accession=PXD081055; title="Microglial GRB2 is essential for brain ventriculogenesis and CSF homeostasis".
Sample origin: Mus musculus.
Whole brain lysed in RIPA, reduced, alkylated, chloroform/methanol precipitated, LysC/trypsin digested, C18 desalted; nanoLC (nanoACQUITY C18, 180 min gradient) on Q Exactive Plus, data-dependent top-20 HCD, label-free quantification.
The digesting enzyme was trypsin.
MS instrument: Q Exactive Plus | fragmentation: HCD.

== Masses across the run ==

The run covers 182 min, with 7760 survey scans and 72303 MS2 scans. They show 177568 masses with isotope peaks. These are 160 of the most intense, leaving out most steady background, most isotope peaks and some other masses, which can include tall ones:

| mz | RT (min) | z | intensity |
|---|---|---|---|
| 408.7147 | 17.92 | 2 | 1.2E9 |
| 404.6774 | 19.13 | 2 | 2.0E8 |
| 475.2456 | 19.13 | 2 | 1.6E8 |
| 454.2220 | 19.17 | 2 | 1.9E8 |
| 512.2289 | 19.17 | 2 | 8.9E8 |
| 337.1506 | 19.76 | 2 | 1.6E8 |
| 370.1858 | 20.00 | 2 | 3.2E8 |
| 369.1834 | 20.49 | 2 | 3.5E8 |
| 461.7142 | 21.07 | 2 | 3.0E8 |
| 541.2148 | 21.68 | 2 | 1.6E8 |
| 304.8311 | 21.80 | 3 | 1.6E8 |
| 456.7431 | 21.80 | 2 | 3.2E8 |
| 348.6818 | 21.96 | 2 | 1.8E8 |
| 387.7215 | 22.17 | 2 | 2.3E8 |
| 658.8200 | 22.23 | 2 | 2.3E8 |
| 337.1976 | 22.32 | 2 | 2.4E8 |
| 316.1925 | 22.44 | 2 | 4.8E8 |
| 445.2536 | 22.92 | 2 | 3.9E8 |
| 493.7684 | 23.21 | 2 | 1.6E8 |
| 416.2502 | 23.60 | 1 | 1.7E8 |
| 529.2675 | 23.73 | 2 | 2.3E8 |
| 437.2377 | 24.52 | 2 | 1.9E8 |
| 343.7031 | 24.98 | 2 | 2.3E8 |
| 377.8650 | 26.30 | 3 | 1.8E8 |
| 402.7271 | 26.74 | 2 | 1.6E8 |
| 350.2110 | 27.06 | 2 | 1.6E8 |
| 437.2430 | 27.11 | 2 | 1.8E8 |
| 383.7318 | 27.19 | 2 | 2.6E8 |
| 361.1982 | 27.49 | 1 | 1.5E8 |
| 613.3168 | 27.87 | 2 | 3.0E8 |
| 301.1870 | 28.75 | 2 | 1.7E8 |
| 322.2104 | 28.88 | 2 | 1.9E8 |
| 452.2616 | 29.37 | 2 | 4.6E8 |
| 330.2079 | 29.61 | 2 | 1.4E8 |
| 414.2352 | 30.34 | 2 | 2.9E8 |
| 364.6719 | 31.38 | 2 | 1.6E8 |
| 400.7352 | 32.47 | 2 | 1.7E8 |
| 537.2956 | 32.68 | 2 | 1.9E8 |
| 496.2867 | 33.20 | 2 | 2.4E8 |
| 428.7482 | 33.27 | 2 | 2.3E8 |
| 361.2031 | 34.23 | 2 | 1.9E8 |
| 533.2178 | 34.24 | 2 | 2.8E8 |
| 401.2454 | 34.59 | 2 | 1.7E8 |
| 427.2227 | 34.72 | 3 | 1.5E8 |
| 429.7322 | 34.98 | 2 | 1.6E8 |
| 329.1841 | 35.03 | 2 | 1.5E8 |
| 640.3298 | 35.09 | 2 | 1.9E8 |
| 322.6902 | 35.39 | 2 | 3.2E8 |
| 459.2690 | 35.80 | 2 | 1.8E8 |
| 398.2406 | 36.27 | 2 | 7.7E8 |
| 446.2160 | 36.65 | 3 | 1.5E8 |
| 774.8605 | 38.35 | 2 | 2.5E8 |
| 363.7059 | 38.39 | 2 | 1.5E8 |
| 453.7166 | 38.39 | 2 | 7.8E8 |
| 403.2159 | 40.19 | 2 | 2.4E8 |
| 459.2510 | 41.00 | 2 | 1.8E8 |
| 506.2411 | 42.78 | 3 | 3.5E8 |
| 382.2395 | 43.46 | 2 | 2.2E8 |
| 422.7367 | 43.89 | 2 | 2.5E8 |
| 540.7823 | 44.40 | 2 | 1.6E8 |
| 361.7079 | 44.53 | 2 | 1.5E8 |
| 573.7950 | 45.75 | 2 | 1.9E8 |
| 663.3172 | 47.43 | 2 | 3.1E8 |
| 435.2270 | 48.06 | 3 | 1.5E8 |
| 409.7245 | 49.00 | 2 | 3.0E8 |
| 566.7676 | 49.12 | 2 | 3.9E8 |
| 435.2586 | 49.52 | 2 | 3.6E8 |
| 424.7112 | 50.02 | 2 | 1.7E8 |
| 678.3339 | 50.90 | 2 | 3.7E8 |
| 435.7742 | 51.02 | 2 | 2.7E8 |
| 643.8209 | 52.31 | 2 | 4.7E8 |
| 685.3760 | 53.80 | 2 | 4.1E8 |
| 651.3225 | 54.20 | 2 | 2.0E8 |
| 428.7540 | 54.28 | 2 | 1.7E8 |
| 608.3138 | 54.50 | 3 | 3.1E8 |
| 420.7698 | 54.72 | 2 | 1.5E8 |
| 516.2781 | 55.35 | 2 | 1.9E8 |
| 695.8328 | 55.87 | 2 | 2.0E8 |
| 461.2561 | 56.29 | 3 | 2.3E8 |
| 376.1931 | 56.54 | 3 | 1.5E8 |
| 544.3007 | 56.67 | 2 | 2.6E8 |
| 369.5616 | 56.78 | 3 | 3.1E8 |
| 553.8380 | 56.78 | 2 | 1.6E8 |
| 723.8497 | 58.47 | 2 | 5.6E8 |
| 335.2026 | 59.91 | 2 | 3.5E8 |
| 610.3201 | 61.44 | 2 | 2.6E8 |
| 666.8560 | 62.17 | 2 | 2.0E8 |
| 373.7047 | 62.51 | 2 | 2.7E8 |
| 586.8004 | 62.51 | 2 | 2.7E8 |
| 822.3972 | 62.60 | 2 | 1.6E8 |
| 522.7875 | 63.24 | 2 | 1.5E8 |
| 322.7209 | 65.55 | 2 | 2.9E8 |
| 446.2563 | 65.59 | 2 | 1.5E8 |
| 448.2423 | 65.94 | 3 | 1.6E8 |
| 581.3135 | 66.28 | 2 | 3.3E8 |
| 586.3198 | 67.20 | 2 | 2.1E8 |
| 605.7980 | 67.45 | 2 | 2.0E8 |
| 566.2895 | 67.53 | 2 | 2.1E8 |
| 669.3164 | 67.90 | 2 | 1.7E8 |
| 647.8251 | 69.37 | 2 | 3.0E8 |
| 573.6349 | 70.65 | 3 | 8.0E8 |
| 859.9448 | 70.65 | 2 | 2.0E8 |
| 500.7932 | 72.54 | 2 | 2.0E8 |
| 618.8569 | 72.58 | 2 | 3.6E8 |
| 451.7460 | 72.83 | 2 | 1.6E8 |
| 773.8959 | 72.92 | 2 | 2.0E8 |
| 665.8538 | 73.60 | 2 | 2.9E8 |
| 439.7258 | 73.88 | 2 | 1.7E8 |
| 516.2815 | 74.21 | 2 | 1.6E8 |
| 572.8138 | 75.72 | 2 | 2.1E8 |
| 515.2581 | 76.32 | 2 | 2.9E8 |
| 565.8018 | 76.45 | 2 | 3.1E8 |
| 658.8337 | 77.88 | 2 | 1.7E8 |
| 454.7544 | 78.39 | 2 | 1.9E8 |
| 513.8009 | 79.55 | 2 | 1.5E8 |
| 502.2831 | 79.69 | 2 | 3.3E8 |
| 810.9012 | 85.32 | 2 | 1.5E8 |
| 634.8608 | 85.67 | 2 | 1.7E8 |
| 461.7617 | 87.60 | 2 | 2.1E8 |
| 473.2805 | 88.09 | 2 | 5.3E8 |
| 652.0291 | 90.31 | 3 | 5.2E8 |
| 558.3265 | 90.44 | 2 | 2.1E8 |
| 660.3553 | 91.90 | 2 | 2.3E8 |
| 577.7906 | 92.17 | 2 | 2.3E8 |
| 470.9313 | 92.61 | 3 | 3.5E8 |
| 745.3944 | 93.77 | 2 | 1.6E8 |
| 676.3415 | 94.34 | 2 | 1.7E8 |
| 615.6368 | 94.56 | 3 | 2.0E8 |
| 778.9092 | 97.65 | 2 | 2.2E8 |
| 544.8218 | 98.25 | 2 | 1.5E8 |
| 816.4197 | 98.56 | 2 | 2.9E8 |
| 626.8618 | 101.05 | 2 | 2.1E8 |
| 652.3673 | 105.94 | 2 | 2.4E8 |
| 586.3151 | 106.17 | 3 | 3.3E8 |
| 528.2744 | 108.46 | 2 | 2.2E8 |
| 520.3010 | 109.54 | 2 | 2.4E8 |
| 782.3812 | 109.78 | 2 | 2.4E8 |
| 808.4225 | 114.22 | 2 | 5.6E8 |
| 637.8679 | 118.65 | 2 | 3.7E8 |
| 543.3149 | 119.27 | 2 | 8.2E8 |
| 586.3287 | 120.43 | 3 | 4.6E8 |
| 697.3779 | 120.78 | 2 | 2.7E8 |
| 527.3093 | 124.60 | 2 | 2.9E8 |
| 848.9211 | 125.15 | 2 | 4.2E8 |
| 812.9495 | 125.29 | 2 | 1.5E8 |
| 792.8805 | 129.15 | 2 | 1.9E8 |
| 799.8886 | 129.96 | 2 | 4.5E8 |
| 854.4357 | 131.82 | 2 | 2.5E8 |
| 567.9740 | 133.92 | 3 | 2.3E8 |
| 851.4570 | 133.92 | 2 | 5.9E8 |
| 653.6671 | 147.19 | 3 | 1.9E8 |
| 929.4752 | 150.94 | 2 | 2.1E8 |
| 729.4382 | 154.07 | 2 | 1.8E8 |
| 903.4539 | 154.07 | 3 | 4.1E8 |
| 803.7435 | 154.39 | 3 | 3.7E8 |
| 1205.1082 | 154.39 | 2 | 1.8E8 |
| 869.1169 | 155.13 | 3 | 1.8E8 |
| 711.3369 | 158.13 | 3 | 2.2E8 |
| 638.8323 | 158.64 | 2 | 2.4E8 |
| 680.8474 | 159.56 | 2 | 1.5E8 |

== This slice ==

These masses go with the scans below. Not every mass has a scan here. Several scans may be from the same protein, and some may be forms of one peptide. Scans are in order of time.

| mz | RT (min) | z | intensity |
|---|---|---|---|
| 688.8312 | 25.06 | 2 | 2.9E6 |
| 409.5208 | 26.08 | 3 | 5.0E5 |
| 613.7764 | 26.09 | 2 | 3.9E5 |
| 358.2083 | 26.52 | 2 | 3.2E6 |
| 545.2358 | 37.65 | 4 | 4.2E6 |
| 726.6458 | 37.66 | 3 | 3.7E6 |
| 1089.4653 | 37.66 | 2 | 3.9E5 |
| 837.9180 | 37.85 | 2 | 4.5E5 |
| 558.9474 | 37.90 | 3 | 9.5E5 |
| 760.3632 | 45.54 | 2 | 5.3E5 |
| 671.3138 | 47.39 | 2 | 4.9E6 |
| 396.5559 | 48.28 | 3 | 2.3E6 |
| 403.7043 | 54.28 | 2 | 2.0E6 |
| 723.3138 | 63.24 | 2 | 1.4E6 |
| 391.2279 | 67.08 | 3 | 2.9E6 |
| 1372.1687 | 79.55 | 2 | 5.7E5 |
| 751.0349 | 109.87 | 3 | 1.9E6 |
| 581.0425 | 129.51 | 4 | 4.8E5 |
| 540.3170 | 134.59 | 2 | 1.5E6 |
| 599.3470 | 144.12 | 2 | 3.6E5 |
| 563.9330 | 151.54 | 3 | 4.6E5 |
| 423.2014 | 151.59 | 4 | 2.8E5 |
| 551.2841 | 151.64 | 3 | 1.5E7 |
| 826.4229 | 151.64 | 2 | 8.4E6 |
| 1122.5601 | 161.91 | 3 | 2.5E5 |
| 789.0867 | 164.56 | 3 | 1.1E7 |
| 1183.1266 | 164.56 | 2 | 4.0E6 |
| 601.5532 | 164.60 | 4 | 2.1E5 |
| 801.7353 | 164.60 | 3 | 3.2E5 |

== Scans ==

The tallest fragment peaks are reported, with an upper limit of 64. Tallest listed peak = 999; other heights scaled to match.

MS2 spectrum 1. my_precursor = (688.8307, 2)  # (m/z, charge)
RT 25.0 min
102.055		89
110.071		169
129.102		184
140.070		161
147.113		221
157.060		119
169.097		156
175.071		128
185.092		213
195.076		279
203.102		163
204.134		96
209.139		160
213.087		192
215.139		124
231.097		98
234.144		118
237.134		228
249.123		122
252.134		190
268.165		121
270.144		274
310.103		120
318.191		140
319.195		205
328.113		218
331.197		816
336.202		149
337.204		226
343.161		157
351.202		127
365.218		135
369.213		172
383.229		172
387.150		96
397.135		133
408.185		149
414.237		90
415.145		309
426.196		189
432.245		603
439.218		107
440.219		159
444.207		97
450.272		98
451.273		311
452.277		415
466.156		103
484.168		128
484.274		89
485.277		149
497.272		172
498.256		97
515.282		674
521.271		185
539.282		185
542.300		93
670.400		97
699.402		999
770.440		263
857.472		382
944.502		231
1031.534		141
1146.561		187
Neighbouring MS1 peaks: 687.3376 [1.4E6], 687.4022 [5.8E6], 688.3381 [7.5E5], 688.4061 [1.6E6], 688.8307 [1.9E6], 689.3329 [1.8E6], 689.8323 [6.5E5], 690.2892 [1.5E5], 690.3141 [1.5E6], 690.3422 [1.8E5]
Best match: ETDSSSAPAVTPSK
Estimated probability: 99%
Protein: Ubiquitin carboxyl-terminal hydrolase 14 (Usp14, Q9JMA1)
Peak identities:
147.113,y_1
234.144,y_2
331.197,y_3
432.245,y_4
699.402,y_7
770.440,y_8
857.472,y_9
944.502,y_10
1031.534,y_11
1146.561,y_12
231.097,b_2
129.102,y_1-H2O
414.237,y_4-H2O
213.087,b_2-H2O
328.113,b_3-H2O
415.145,b_4-H2O
102.055,a_1
203.102,a_2
268.165,int. PAV
343.161,int. SSAP
369.213,int. PAVT

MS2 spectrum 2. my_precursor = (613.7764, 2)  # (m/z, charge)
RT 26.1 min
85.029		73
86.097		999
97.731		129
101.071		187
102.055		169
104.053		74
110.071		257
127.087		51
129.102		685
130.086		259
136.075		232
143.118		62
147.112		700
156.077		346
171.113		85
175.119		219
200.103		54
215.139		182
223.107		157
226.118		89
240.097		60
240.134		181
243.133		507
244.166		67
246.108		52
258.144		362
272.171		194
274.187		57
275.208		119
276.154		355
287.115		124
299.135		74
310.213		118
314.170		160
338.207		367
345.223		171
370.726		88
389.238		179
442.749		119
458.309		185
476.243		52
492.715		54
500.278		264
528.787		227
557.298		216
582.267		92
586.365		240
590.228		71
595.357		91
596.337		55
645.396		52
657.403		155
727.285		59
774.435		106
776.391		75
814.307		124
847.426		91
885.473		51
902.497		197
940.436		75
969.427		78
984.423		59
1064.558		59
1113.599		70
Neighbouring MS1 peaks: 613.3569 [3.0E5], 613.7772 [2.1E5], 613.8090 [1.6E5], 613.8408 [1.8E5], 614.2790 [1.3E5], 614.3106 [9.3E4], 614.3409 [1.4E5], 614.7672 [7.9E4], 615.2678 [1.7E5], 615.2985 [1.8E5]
Best match: LEAVSHTSDMH
Estimated probability: 99%
Protein: Adenylyl cyclase-associated protein 1 (Cap1, P40124)
Peak identities:
156.077,y_1
287.115,y_2
590.228,y_5
727.285,y_6
814.307,y_7
984.423,y_9
492.715,y_9^2+
243.133,b_2
314.170,b_3
500.278,b_5
940.436,b_9
215.139,a_2
240.134,int. AVS-H2O
258.144,int. AVS
86.097,L/I immonium
102.055,E immonium
104.053,M immonium
110.071,H immonium

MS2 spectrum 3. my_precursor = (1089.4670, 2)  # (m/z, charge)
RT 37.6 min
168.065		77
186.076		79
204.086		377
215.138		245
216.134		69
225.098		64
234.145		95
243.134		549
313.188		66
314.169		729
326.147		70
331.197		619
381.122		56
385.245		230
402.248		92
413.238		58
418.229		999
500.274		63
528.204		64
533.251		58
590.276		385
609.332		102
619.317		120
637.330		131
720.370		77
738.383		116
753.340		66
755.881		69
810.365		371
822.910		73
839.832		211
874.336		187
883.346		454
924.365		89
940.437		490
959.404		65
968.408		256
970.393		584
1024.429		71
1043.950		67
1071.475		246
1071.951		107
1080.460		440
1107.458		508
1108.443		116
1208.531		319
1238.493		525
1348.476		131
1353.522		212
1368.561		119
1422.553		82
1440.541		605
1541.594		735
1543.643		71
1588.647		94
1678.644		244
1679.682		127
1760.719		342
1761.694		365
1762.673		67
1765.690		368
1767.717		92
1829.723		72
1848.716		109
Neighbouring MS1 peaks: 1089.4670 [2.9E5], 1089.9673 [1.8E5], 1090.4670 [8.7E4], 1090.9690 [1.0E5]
Relative to scan 2, the neutral mass is about 951.38 Da heavier. Recurring here: scan 2's b_2, b_3, b_5 and b_9. Moved by the same mass: scan 2's y_1 to 1107.458 (y_10 here), y_2 to 1238.493 (y_11 here), y_5 to 1541.594 (y_14 here), y_6 to 1678.644 (y_15 here), y_7 to 1765.690 (y_16 here).
Best match: LEAVSHTSDMHC(cam)GYGDSPSK
Estimated probability: 99%
Protein: Adenylyl cyclase-associated protein 1 (Cap1, P40124)
Peak identities:
234.145,y_2
331.197,y_3
418.229,y_4
533.251,y_5
590.276,y_6
753.340,y_7
810.365,y_8
970.393,y_9
1107.458,y_10
1238.493,y_11
1353.522,y_12
1440.541,y_13
1541.594,y_14
1678.644,y_15
839.832,y_15^2+
1765.690,y_16
883.346,y_16^2+
968.408,y_18^2+
243.134,b_2
314.169,b_3
413.238,b_4
500.274,b_5
637.330,b_6
738.383,b_7
940.437,b_9
1071.475,b_10
1208.531,b_11
1368.561,b_12
1588.647,b_14
1760.719,b_16
924.365,b_17^2+
216.134,y_2-H2O
313.188,y_3-H2O
1422.553,y_13-H2O
874.336,y_16-H2O^2+
959.404,y_18-H2O^2+
619.317,b_6-H2O
720.370,b_7-H2O
1829.723,b_17-H2O
215.138,a_2
385.245,a_4
609.332,a_6
1080.460,parent-H2O^2+
225.098,int. SH
326.147,int. SHT
381.122,int. C(cam)GY

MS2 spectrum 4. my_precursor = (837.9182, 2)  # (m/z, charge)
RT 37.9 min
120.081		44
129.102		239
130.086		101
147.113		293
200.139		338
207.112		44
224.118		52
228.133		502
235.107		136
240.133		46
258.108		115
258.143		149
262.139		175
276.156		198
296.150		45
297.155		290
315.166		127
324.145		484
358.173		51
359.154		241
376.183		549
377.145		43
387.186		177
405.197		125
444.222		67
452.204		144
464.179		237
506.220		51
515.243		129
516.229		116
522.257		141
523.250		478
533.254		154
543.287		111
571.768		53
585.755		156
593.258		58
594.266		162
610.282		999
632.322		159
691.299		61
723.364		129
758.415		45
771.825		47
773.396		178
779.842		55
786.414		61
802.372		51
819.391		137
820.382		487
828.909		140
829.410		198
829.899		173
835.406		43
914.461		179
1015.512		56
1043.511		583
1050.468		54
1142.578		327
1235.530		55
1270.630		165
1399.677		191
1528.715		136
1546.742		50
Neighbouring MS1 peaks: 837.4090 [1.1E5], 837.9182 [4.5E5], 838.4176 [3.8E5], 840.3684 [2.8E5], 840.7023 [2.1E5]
Best match: RGTVEGSVQEVQEEK
Estimated probability: 99%
Protein: PHD finger protein 24 (Phf24, Q80TL4)
Peak identities:
147.113,y_1
276.156,y_2
405.197,y_3
533.254,y_4
632.322,y_5
543.287,b_5
786.414,b_8
914.461,b_9
1043.511,b_10
522.257,b_10^2+
1142.578,b_11
1270.630,b_12
1399.677,b_13
1528.715,b_14
129.102,y_1-H2O
130.086,y_1-NH3
258.143,y_2-H2O
387.186,y_3-H2O
515.243,y_4-H2O
516.229,y_4-NH3
758.415,a_8
1015.512,a_10
828.909,parent-H2O^2+
829.410,parent-NH3^2+
297.155,int. SVQ-H2O
315.166,int. SVQ

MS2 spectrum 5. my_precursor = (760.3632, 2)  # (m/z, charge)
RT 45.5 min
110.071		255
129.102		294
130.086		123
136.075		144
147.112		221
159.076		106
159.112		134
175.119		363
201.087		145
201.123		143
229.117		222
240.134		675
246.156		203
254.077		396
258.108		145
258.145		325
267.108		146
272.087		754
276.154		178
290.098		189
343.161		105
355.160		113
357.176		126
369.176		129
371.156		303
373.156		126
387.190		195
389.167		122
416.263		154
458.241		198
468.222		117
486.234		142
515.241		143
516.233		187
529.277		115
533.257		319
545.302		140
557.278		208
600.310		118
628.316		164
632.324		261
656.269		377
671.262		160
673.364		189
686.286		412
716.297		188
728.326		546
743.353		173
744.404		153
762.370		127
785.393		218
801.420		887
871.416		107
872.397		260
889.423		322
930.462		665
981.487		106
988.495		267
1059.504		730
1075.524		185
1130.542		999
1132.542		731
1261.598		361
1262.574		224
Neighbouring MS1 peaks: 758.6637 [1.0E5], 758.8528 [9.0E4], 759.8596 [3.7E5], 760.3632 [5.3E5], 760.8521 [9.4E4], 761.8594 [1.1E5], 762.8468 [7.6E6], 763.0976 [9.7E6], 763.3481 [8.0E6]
Best match: GTVEGSVQEVQEEK selected as M+1
Estimated probability: 90%
Protein: PHD finger protein 24 (Phf24, Q80TL4)
Peak identities:
147.112,y_1
276.154,y_2
533.257,y_4
632.324,y_5
889.423,y_7
988.495,y_8
1075.524,y_9
1132.542,y_10
1261.598,y_11
159.076,b_2
258.145,b_3
387.190,b_4
129.102,y_1-H2O
130.086,y_1-NH3
515.241,y_4-H2O
516.233,y_4-NH3
743.353,y_6-H2O
871.416,y_7-H2O
872.397,y_7-NH3
486.234,y_8-NH3^2+
240.134,b_3-H2O
369.176,b_4-H2O
357.176,int. VQE

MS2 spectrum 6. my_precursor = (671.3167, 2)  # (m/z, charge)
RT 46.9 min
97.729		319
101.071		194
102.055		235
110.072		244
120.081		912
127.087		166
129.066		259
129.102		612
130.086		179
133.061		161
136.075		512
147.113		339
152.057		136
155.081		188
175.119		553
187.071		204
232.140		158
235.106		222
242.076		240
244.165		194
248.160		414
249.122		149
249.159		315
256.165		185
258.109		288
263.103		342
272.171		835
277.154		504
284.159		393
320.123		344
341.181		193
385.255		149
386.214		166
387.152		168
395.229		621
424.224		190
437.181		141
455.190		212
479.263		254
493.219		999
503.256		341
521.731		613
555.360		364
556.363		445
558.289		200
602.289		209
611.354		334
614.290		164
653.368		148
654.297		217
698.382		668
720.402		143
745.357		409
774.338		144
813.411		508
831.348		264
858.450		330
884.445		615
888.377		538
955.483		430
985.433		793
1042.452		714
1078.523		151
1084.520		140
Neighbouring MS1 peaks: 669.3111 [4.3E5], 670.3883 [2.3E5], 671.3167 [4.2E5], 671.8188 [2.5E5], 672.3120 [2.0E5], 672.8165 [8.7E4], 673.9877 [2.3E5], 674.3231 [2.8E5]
Best match: AGEEAADSPELPR
Estimated probability: 99%
Protein: Ferredoxin-2, mitochondrial (Fdx2, Q9CPW2)
Peak identities:
175.119,y_1
272.171,y_2
385.255,y_3
611.354,y_5
698.382,y_6
813.411,y_7
884.445,y_8
955.483,y_9
1084.520,y_10
129.066,b_2
258.109,b_3
387.152,b_4
341.181,y_6-NH3^2+
101.071,a_2
102.055,E immonium

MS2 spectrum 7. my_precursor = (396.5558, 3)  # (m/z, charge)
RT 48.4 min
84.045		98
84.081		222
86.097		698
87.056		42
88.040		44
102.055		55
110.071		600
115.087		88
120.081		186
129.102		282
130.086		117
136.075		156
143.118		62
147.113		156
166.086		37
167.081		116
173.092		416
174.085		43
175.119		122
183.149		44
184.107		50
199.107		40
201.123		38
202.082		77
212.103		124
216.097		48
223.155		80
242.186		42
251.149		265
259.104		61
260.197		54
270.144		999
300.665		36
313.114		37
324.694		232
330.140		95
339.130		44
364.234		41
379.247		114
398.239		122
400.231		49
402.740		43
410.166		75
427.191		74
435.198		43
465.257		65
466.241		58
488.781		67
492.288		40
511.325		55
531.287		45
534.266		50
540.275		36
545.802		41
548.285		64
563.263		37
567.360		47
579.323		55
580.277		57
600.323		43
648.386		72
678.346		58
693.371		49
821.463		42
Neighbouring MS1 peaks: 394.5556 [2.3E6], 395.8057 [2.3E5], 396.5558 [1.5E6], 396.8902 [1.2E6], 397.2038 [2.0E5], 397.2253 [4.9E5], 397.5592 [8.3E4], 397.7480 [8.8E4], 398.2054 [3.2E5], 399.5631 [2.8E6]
Best match: PNSGAIHLKPPG
Estimated probability: 99%
Protein: PHD finger protein 24 (Phf24, Q80TL4)
Peak identities:
173.092,y_2
270.144,y_3
398.239,y_4
511.325,y_5
648.386,y_6
324.694,y_6^2+
488.781,y_10^2+
545.802,y_11^2+
212.103,b_2
427.191,b_5
540.275,b_6
339.130,b_4-NH3
410.166,b_5-NH3
184.107,a_2
202.082,int. NS
216.097,int. SGA
223.155,int. IH-CO
242.186,int. LK
251.149,int. IH
259.104,int. NSG
330.140,int. NSGA
364.234,int. IHL
379.247,int. HLK
84.081,K-NH3 immonium
86.097,L/I immonium
87.056,N immonium
110.071,H immonium

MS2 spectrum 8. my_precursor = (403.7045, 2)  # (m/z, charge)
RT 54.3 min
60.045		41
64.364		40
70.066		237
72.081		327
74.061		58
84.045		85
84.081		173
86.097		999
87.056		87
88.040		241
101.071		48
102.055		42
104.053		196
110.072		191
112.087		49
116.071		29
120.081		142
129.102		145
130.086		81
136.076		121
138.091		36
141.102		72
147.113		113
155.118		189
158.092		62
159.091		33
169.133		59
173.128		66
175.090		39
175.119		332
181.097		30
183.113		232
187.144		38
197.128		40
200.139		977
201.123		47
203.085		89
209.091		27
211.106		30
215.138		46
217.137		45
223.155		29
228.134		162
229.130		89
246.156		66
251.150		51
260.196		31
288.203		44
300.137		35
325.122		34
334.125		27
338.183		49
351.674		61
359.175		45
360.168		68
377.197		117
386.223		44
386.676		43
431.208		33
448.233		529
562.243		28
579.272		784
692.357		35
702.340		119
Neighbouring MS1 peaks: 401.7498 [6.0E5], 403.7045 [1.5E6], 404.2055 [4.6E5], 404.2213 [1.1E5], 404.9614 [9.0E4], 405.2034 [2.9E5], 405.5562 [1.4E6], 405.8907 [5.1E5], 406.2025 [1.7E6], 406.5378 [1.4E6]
Best match: NLMAMAR
Estimated probability: 99%
Protein: Synaptic vesicle membrane protein VAT-1 homolog (Vat1, Q62465)
Peak identities:
175.119,y_1
246.156,y_2
377.197,y_3
448.233,y_4
579.272,y_5
692.357,y_6
228.134,b_2
359.175,b_3
158.092,y_1-NH3
229.130,y_2-NH3
360.168,y_3-NH3
431.208,y_4-NH3
562.243,y_5-NH3
211.106,b_2-NH3
87.056,a_1
200.139,a_2
175.090,int. MA-CO
203.085,int. MA
334.125,int. MAM
86.097,L/I immonium
104.053,M immonium
112.087,R-NH3 immonium

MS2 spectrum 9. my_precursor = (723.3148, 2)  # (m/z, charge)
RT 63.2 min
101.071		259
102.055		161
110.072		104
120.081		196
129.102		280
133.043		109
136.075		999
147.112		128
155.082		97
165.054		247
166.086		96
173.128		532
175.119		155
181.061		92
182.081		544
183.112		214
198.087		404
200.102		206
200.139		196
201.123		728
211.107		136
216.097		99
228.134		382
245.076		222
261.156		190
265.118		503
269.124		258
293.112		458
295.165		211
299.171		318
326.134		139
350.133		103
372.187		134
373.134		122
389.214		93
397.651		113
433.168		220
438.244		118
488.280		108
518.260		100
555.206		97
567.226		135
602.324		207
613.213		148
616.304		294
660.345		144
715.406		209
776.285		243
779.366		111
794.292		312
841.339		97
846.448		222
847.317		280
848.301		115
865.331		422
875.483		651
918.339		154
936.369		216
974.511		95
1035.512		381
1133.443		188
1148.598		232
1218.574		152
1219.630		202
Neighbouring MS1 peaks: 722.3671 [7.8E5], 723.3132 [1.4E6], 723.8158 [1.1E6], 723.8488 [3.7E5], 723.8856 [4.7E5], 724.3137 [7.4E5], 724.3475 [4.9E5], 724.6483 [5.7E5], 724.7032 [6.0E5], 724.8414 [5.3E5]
Best match: YEGSGDGGAAAQSLY
Estimated probability: 99%
Protein: Fructose-bisphosphate aldolase C (Aldoc, P05063)
Peak identities:
182.081,y_1
295.165,y_2
293.112,b_2
350.133,b_3
794.292,b_9
865.331,b_10
936.369,b_11
776.285,b_9-H2O
847.317,b_10-H2O
1133.443,b_13-H2O
265.118,a_2
200.102,int. GAA
101.071,Q immonium
102.055,E immonium
136.075,Y immonium

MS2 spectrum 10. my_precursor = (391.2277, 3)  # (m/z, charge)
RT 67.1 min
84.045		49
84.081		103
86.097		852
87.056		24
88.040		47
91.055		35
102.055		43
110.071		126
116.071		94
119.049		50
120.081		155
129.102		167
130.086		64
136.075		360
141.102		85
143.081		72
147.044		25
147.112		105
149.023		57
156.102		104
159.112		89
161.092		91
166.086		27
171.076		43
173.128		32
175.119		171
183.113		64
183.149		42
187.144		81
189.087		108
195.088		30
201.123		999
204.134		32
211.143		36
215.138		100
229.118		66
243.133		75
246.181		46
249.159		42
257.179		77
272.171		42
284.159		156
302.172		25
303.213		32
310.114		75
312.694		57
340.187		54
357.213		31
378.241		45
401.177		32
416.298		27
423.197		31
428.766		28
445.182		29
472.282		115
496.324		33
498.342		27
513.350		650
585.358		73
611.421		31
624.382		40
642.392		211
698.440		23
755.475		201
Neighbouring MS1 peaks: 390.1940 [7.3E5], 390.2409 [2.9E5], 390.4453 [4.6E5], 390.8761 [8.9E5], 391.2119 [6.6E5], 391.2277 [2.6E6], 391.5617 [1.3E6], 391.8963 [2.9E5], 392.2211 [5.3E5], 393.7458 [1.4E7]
Best match: DISTLEPLKR
Estimated probability: 99%
Protein: Acidic leucine-rich nuclear phosphoprotein 32 family member B (Anp32b, Q9EST5)
Peak identities:
175.119,y_1
303.213,y_2
416.298,y_3
513.350,y_4
257.179,y_4^2+
642.392,y_5
755.475,y_6
378.241,y_6^2+
428.766,y_7^2+
472.282,y_8^2+
229.118,b_2
496.324,y_4-NH3
624.382,y_5-H2O
312.694,y_5-H2O^2+
88.040,a_1
201.123,a_2
161.092,int. ST-CO
171.076,int. ST-H2O
183.149,int. PL-CO
187.144,int. TL-CO
189.087,int. ST
211.143,int. PL
215.138,int. TL
243.133,int. LE
284.159,int. IST-H2O
302.172,int. IST
340.187,int. LEP
84.045,E-H2O immonium
84.081,K-NH3 immonium
86.097,L/I immonium
102.055,E immonium

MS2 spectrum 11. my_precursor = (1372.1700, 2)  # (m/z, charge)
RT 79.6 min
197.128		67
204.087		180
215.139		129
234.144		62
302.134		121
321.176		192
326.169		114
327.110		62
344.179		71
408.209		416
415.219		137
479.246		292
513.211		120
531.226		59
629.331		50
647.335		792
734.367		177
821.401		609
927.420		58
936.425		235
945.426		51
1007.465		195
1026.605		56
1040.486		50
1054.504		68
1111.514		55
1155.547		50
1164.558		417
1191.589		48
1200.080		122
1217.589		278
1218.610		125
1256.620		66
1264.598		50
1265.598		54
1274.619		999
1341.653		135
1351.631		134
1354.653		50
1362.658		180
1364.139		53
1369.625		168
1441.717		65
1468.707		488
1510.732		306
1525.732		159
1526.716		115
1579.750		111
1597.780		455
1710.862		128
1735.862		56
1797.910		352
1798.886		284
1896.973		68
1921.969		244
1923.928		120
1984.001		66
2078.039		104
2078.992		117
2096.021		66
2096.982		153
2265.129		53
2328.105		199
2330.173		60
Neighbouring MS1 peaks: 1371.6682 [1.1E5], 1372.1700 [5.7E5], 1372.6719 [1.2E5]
Best match: LTEAPSC(cam)SVSISHVGPIADSSPAASSSK selected as M+1
Estimated probability: 99%
Protein: PHD finger protein 24 (Phf24, Q80TL4)
Peak identities:
234.144,y_2
321.176,y_3
408.209,y_4
479.246,y_5
647.335,y_7
734.367,y_8
821.401,y_9
936.425,y_10
1007.465,y_11
1217.589,y_13
1274.619,y_14
1510.732,y_16
1597.780,y_17
1710.862,y_18
1797.910,y_19
1896.973,y_20
1984.001,y_21
2328.105,y_24
1164.558,y_24^2+
1200.080,y_25^2+
1264.598,y_26^2+
215.139,b_2
344.179,b_3
415.219,b_4
945.426,b_9
1369.625,b_13
1468.707,b_14
1525.732,b_15
1735.862,b_17
629.331,y_7-H2O
1256.620,y_14-H2O
1579.750,y_17-H2O
1155.547,y_24-H2O^2+
197.128,b_2-H2O
326.169,b_3-H2O
927.420,b_9-H2O
1351.631,b_13-H2O
1341.653,a_13
1362.658,parent-H2O^2+
302.134,int. TEA
531.226,int. PSC(cam)SV

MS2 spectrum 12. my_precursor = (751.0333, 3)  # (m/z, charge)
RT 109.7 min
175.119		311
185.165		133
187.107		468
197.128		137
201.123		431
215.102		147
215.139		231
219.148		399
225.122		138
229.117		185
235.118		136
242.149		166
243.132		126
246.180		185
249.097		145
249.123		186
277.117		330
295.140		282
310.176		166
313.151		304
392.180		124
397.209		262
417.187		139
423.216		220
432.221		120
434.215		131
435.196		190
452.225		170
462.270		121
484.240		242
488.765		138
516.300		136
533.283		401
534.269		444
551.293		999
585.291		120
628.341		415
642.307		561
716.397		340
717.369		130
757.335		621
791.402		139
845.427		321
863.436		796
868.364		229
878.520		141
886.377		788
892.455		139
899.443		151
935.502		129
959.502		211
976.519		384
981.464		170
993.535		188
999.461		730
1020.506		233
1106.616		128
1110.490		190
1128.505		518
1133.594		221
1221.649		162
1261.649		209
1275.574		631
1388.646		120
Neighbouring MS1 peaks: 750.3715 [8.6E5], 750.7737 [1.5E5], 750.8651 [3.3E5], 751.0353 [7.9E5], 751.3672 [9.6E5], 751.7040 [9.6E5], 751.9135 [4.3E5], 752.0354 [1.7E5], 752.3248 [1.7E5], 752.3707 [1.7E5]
Best match: QHSVVPSQIFELEDGTSSYK
Estimated probability: 99%
Protein: Heterogeneous nuclear ribonucleoprotein L-like (Hnrnpll, Q921F4)
Peak identities:
310.176,y_2
397.209,y_3
484.240,y_4
585.291,y_5
642.307,y_6
757.335,y_7
886.377,y_8
999.461,y_9
1128.505,y_10
1275.574,y_11
1388.646,y_12
452.225,b_4
551.293,b_5
863.436,b_8
432.221,b_8^2+
976.519,b_9
488.765,b_9^2+
868.364,y_8-H2O
1110.490,y_10-H2O
249.097,b_2-NH3
434.215,b_4-H2O
435.196,b_4-NH3
533.283,b_5-H2O
534.269,b_5-NH3
717.369,b_7-H2O
845.427,b_8-H2O
423.216,b_8-H2O^2+
959.502,b_9-NH3
187.107,int. SV
197.128,int. VP
215.139,int. EL-CO
225.122,int. EL-H2O
242.149,int. QI
243.132,int. EL
249.123,int. FE-CO
277.117,int. FE
295.140,int. PSQ-H2O
313.151,int. PSQ

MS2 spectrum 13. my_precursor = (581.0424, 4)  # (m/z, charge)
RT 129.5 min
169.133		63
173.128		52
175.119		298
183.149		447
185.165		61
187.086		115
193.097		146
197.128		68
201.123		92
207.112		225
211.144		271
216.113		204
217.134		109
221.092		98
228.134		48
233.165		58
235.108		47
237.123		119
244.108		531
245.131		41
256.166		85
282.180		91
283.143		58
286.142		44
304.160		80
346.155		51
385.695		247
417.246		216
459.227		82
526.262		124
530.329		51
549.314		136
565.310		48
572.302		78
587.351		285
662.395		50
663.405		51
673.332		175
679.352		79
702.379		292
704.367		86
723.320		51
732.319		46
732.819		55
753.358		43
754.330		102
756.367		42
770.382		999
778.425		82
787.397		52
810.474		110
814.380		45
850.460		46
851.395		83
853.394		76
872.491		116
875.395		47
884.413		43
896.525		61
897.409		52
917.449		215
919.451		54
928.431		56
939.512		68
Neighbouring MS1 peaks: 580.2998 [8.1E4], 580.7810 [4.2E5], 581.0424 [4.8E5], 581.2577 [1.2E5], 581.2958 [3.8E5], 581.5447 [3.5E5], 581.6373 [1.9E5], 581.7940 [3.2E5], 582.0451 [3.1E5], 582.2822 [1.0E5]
Best match: GVVPLAGTDGETTTQGLDGLLER + a sodium ion in place of a proton (+21.982 Da) (site open)
Estimated probability: 40%
Protein: Fructose-bisphosphate aldolase C (Aldoc, P05063), if the peptide is right
Peak identities:
175.119,y_1
304.160,y_2
417.246,y_3
530.329,y_4
587.351,y_5
702.379,y_6
872.491,y_8
756.367,y_14^2+
928.431,y_18^2+
256.166,b_3
884.413,y_17-NH3^2+

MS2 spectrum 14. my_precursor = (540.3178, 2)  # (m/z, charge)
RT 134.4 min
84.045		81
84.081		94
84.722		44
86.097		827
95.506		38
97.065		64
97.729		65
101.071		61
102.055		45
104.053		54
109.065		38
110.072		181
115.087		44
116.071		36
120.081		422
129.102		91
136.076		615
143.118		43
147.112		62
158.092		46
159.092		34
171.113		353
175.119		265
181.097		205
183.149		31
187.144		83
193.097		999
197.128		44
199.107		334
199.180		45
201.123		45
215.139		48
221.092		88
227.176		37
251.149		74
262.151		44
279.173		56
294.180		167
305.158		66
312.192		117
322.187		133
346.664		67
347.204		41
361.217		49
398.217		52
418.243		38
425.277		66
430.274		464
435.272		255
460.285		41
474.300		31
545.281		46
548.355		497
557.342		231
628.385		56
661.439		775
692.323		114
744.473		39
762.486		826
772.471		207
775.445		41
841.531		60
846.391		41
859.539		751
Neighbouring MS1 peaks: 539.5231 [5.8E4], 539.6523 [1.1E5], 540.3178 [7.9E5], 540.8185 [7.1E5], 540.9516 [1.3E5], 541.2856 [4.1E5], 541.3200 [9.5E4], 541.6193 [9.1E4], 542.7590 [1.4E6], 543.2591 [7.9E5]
Best match: GYPTLLLFR
Estimated probability: 99%
Protein: Thioredoxin domain-containing protein 5 (Txndc5, Q91W90)
Peak identities:
175.119,y_1
322.187,y_2
435.272,y_3
548.355,y_4
661.439,y_5
762.486,y_6
859.539,y_7
430.274,y_7^2+
221.092,b_2
158.092,y_1-NH3
305.158,y_2-NH3
418.243,y_3-NH3
744.473,y_6-H2O
841.531,y_7-H2O
193.097,a_2
171.113,int. PT-CO
181.097,int. PT-H2O
187.144,int. TL-CO
197.128,int. TL-H2O
199.107,int. PT
199.180,int. LL-CO
215.139,int. TL
227.176,int. LL
294.180,int. PTL-H2O
312.192,int. PTL
425.277,int. PTLL
86.097,L/I immonium
120.081,F immonium
136.076,Y immonium

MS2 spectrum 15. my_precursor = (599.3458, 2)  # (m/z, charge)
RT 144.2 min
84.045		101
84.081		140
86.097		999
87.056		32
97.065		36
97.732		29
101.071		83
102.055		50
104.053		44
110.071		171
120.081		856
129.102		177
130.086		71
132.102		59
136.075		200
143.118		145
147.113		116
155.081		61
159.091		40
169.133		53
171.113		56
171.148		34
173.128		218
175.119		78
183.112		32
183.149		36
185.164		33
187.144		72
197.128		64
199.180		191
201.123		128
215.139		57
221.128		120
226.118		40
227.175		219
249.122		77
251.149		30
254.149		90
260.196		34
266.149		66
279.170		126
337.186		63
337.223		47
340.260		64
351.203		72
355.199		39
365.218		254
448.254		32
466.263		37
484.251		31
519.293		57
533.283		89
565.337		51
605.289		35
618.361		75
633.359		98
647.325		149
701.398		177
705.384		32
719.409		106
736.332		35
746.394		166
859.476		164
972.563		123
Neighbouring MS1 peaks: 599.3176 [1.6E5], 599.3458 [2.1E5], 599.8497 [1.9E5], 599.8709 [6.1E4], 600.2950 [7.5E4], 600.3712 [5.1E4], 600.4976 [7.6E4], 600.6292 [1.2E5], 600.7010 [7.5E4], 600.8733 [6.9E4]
Best match: TVPPAVPGVTFL
Estimated probability: 80%
Protein: Fructose-bisphosphate aldolase C (Aldoc, P05063), if the peptide is right
Peak identities:
132.102,y_1
279.170,y_2
633.359,y_6
201.123,b_2
466.263,b_5
565.337,b_6
719.409,b_8
183.112,b_2-H2O
448.254,b_5-H2O
701.398,b_8-H2O
173.128,a_2
143.118,int. AV-CO
155.081,int. PG
169.133,int. VP-CO
171.113,int. AV
197.128,int. VP
221.128,int. TF-CO
249.122,int. TF
254.149,int. VPG
266.149,int. PPA
355.199,int. PGVT
365.218,int. VPPA
519.293,int. PPAVPG
86.097,L/I immonium
120.081,F immonium

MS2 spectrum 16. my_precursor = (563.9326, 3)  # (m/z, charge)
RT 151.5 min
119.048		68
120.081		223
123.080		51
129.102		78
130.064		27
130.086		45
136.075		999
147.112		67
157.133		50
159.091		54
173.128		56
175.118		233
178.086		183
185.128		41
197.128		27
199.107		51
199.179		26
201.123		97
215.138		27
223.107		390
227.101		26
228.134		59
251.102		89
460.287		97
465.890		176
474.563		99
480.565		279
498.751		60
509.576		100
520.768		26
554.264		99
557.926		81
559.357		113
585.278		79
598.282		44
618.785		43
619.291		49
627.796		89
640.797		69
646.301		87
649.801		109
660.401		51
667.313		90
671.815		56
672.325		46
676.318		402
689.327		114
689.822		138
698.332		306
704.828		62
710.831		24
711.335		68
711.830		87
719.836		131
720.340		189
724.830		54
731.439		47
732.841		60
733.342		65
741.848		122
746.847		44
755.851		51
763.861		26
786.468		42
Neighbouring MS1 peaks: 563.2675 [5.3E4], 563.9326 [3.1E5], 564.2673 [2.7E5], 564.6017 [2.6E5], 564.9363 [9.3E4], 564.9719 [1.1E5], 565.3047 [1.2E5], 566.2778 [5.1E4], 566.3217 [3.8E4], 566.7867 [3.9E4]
Best match: YSPEEIAMATVTALR with a calcium ion in place of two protons (+37.947 Da); the site is not settled
Estimated probability: 90%
Protein: Fructose-bisphosphate aldolase C (Aldoc, P05063)
Peak identities:
175.118,y_1
460.287,y_4
559.357,y_5
660.401,y_6
731.439,y_7
671.815,y_12^2+
720.340,y_13^2+
480.565,y_13^3+
763.861,y_14^2+
509.576,y_14^3+
251.102,b_2
711.335,y_13-H2O^2+
711.830,y_13-NH3^2+
223.107,a_2
557.926,parent-H2O^3+
136.075,Y immonium

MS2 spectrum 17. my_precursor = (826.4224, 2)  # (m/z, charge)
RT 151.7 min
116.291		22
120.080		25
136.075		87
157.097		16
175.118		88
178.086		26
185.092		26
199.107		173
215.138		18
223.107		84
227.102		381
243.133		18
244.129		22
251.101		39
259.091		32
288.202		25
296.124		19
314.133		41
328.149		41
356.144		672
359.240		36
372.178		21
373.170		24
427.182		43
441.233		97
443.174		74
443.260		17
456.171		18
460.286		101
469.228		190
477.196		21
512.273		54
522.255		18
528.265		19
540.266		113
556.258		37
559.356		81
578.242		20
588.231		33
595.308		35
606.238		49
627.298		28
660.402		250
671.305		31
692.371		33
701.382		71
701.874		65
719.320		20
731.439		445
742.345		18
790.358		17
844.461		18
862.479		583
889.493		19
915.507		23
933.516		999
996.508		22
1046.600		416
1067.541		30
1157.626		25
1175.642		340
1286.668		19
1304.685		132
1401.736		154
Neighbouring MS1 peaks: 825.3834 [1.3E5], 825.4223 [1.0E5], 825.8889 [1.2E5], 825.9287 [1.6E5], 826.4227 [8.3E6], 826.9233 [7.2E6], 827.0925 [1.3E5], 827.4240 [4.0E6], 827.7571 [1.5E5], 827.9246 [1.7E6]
Relative to scan 16, the neutral mass is about 37.95 Da lighter. Shared peaks include that scan's b_2, y_1, y_4, y_5, y_6 and y_7.
Best match: YSPEEIAMATVTALR
Estimated probability: 99%
Protein: Fructose-bisphosphate aldolase C (Aldoc, P05063)
Peak identities:
175.118,y_1
288.202,y_2
359.240,y_3
460.286,y_4
559.356,y_5
660.402,y_6
731.439,y_7
862.479,y_8
933.516,y_9
1046.600,y_10
1175.642,y_11
1304.685,y_12
1401.736,y_13
251.101,b_2
477.196,b_4
606.238,b_5
719.320,b_6
790.358,b_7
443.260,y_4-NH3
844.461,y_8-H2O
915.507,y_9-H2O
1157.626,y_11-H2O
1286.668,y_12-H2O
692.371,y_13-H2O^2+
588.231,b_5-H2O
223.107,a_2
578.242,a_5
157.097,int. SP-CO
185.092,int. SP
199.107,int. PE-CO
215.138,int. EI-CO
227.102,int. PE
243.133,int. EI
259.091,int. EE
296.124,int. SPE-H2O
314.133,int. SPE
356.144,int. PEE
372.178,int. EEI
443.174,int. SPEE
469.228,int. PEEI
540.266,int. PEEIA
671.305,int. PEEIAM
136.075,Y immonium

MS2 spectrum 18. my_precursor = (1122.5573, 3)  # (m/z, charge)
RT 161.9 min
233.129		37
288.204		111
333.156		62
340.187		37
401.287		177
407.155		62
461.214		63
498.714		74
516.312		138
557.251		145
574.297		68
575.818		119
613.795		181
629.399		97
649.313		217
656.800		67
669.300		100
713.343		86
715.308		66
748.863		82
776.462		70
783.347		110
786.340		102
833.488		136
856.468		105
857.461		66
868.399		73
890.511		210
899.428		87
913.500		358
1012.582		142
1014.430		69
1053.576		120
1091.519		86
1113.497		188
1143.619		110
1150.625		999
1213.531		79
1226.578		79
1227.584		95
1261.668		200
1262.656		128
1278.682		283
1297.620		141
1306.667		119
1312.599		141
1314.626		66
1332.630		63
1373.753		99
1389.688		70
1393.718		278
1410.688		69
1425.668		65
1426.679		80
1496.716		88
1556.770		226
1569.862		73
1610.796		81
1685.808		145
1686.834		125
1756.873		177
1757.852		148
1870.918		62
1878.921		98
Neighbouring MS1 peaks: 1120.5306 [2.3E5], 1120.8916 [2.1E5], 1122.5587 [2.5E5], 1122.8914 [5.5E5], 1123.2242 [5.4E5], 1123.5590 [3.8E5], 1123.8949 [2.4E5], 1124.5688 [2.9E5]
Best match: AQPPC(cam)GGTVNSSGVLALAEYDQPYGGFLDILR
Estimated probability: 99%
Protein: Cyclin-G-associated kinase (Gak, Q99KY4)
Peak identities:
288.204,y_2
401.287,y_3
516.312,y_4
629.399,y_5
776.462,y_6
833.488,y_7
890.511,y_8
1053.576,y_9
1150.625,y_10
575.818,y_10^2+
1278.682,y_11
1393.718,y_12
1556.770,y_13
1685.808,y_14
1756.873,y_15
868.399,b_9
1213.531,b_13
1312.599,b_14
1425.668,b_15
1496.716,b_16
1261.668,y_11-NH3
407.155,int. YDQ
1426.679,b_15 M+1

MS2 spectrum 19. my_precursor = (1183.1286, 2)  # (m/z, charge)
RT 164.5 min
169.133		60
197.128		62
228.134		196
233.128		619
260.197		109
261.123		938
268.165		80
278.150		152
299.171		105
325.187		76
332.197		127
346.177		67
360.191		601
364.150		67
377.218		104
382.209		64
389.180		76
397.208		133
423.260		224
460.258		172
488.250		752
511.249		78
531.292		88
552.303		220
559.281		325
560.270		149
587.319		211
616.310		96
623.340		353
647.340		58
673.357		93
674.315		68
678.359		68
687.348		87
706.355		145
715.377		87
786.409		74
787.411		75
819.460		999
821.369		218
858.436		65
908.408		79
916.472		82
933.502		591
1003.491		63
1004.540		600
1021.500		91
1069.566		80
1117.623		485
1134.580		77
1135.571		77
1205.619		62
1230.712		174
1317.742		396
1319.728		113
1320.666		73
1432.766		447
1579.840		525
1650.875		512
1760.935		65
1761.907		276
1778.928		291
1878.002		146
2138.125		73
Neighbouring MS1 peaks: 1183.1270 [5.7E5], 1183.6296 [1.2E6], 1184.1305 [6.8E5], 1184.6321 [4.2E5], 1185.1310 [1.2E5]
Best match: GAVPYVQAFDSLLANPVAEYLK
Estimated probability: 99%
Protein: Adenylyl cyclase-associated protein 1 (Cap1, P40124)
Peak identities:
260.197,y_2
423.260,y_3
552.303,y_4
623.340,y_5
819.460,y_7
1004.540,y_9
1117.623,y_10
1230.712,y_11
1317.742,y_12
1579.840,y_14
1650.875,y_15
1778.928,y_16
1878.002,y_17
2138.125,y_19
1069.566,y_19^2+
228.134,b_3
325.187,b_4
488.250,b_5
587.319,b_6
715.377,b_7
786.409,b_8
1760.935,y_16-H2O
1761.907,y_16-NH3
460.258,a_5
169.133,int. VP-CO
197.128,int. VP
233.128,int. PY-CO
261.123,int. PY
268.165,int. AVP
299.171,int. VQA
360.191,int. VPY
364.150,int. AEY
382.209,int. ANPV
397.208,int. PVAE
560.270,int. PVAEY
673.357,int. PVAEYL
706.355,int. PYVQAF
787.411,b_8 M+1

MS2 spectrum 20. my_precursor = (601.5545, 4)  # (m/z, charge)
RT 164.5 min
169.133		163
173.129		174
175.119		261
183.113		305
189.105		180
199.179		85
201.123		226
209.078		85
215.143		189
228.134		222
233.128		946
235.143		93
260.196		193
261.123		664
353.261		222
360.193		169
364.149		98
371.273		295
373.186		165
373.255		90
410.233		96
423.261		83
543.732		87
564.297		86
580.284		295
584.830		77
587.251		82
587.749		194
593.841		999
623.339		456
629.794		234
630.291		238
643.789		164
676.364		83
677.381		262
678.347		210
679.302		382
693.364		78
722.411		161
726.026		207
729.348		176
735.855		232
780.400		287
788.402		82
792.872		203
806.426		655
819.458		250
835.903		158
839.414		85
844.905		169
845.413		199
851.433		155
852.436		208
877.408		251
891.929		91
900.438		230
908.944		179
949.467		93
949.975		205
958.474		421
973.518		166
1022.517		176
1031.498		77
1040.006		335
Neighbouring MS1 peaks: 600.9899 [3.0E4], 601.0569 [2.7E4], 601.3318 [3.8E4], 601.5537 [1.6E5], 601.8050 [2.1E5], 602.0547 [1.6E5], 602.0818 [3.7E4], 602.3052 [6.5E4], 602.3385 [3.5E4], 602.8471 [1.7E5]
Relative to scan 19, this peptide measures about 37.95 Da heavier. The peaks in common include scan 19's b_3, y_2, y_3, y_5 and y_7.
Best match: GAVPYVQAFDSLLANPVAEYLK with a potassium ion in place of a proton (+37.956 Da); the site is not settled
Estimated probability: 90%
Protein: Adenylyl cyclase-associated protein 1 (Cap1, P40124)
Peak identities:
260.196,y_2
423.261,y_3
623.339,y_5
722.411,y_6
819.458,y_7
410.233,y_7^2+
735.855,y_13^2+
844.905,y_15^2+
908.944,y_16^2+
958.474,y_17^2+
1040.006,y_18^2+
228.134,b_3
835.903,y_15-H2O^2+
900.438,y_16-NH3^2+
949.467,y_17-H2O^2+
949.975,y_17-NH3^2+
1031.498,y_18-NH3^2+
360.193,int. VPY
364.149,int. AEY
845.413,y_15^2+ M+1

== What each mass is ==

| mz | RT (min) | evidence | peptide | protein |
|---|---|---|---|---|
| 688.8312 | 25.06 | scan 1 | ETDSSSAPAVTPSK | Usp14 |
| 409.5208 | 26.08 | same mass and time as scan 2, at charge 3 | LEAVSHTSDMH | Cap1 |
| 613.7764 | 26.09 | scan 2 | LEAVSHTSDMH | Cap1 |
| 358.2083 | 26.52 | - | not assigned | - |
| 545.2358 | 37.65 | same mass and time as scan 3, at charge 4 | LEAVSHTSDMHC(cam)GYGDSPSK | Cap1 |
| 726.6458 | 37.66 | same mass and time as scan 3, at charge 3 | LEAVSHTSDMHC(cam)GYGDSPSK | Cap1 |
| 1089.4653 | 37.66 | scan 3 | LEAVSHTSDMHC(cam)GYGDSPSK | Cap1 |
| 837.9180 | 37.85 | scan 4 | RGTVEGSVQEVQEEK | Phf24 |
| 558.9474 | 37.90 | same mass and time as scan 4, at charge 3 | RGTVEGSVQEVQEEK | Phf24 |
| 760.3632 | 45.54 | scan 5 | GTVEGSVQEVQEEK selected as M+1 | Phf24 |
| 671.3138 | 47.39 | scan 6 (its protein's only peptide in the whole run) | AGEEAADSPELPR | Fdx2 (rests on one peptide) |
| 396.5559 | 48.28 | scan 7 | PNSGAIHLKPPG | Phf24 |
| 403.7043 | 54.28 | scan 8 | NLMAMAR | Vat1 |
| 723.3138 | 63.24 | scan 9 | YEGSGDGGAAAQSLY | Aldoc |
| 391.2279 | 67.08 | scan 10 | DISTLEPLKR | Anp32b |
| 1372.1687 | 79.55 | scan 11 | LTEAPSC(cam)SVSISHVGPIADSSPAASSSK selected as M+1 | Phf24 |
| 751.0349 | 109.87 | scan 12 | QHSVVPSQIFELEDGTSSYK | Hnrnpll |
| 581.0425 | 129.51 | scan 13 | GVVPLAGTDGETTTQGLDGLLER plus a sodium ion in place of a proton (+21.982 Da), site not determined (only a guess) | Aldoc, if the peptide is right |
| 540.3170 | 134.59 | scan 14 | GYPTLLLFR | Txndc5 |
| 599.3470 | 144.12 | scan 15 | TVPPAVPGVTFL (uncertain) | Aldoc, if the peptide is right |
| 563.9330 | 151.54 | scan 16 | YSPEEIAMATVTALR and a calcium ion in place of two protons (+37.947 Da), position not fixed by the fragments | Aldoc |
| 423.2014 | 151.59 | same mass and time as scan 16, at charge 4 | YSPEEIAMATVTALR with a calcium ion in place of two protons (+37.947 Da); the site is not settled | Aldoc |
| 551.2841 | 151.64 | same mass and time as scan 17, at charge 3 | YSPEEIAMATVTALR | Aldoc |
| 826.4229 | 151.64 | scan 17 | YSPEEIAMATVTALR | Aldoc |
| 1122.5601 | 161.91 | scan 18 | AQPPC(cam)GGTVNSSGVLALAEYDQPYGGFLDILR | Gak |
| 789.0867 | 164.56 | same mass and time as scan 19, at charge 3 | GAVPYVQAFDSLLANPVAEYLK | Cap1 |
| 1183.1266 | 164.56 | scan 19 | GAVPYVQAFDSLLANPVAEYLK | Cap1 |
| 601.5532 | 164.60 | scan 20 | GAVPYVQAFDSLLANPVAEYLK and a potassium ion in place of a proton (+37.956 Da), position not fixed by the fragments | Cap1 |
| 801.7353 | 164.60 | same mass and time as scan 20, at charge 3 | GAVPYVQAFDSLLANPVAEYLK plus a potassium ion in place of a proton (+37.956 Da), site not determined | Cap1 |

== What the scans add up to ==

- Scans 2, 3, 19 and 20: 3 peptides of Adenylyl cyclase-associated protein 1 (Cap1, P40124). These scans cover residues 18-59 of its 474 residues.
- Scans 4, 5, 7 and 11: 4 peptides of PHD finger protein 24 (Phf24, Q80TL4). These scans cover residues 45-59, 328-355 and 389-400 of its 400 residues.
- Scans 9, 16 and 17: 2 peptides of Fructose-bisphosphate aldolase C (Aldoc, P05063). These scans cover residues 244-258 and 343-357 of its 363 residues. Scans 13 and 15 may belong here too.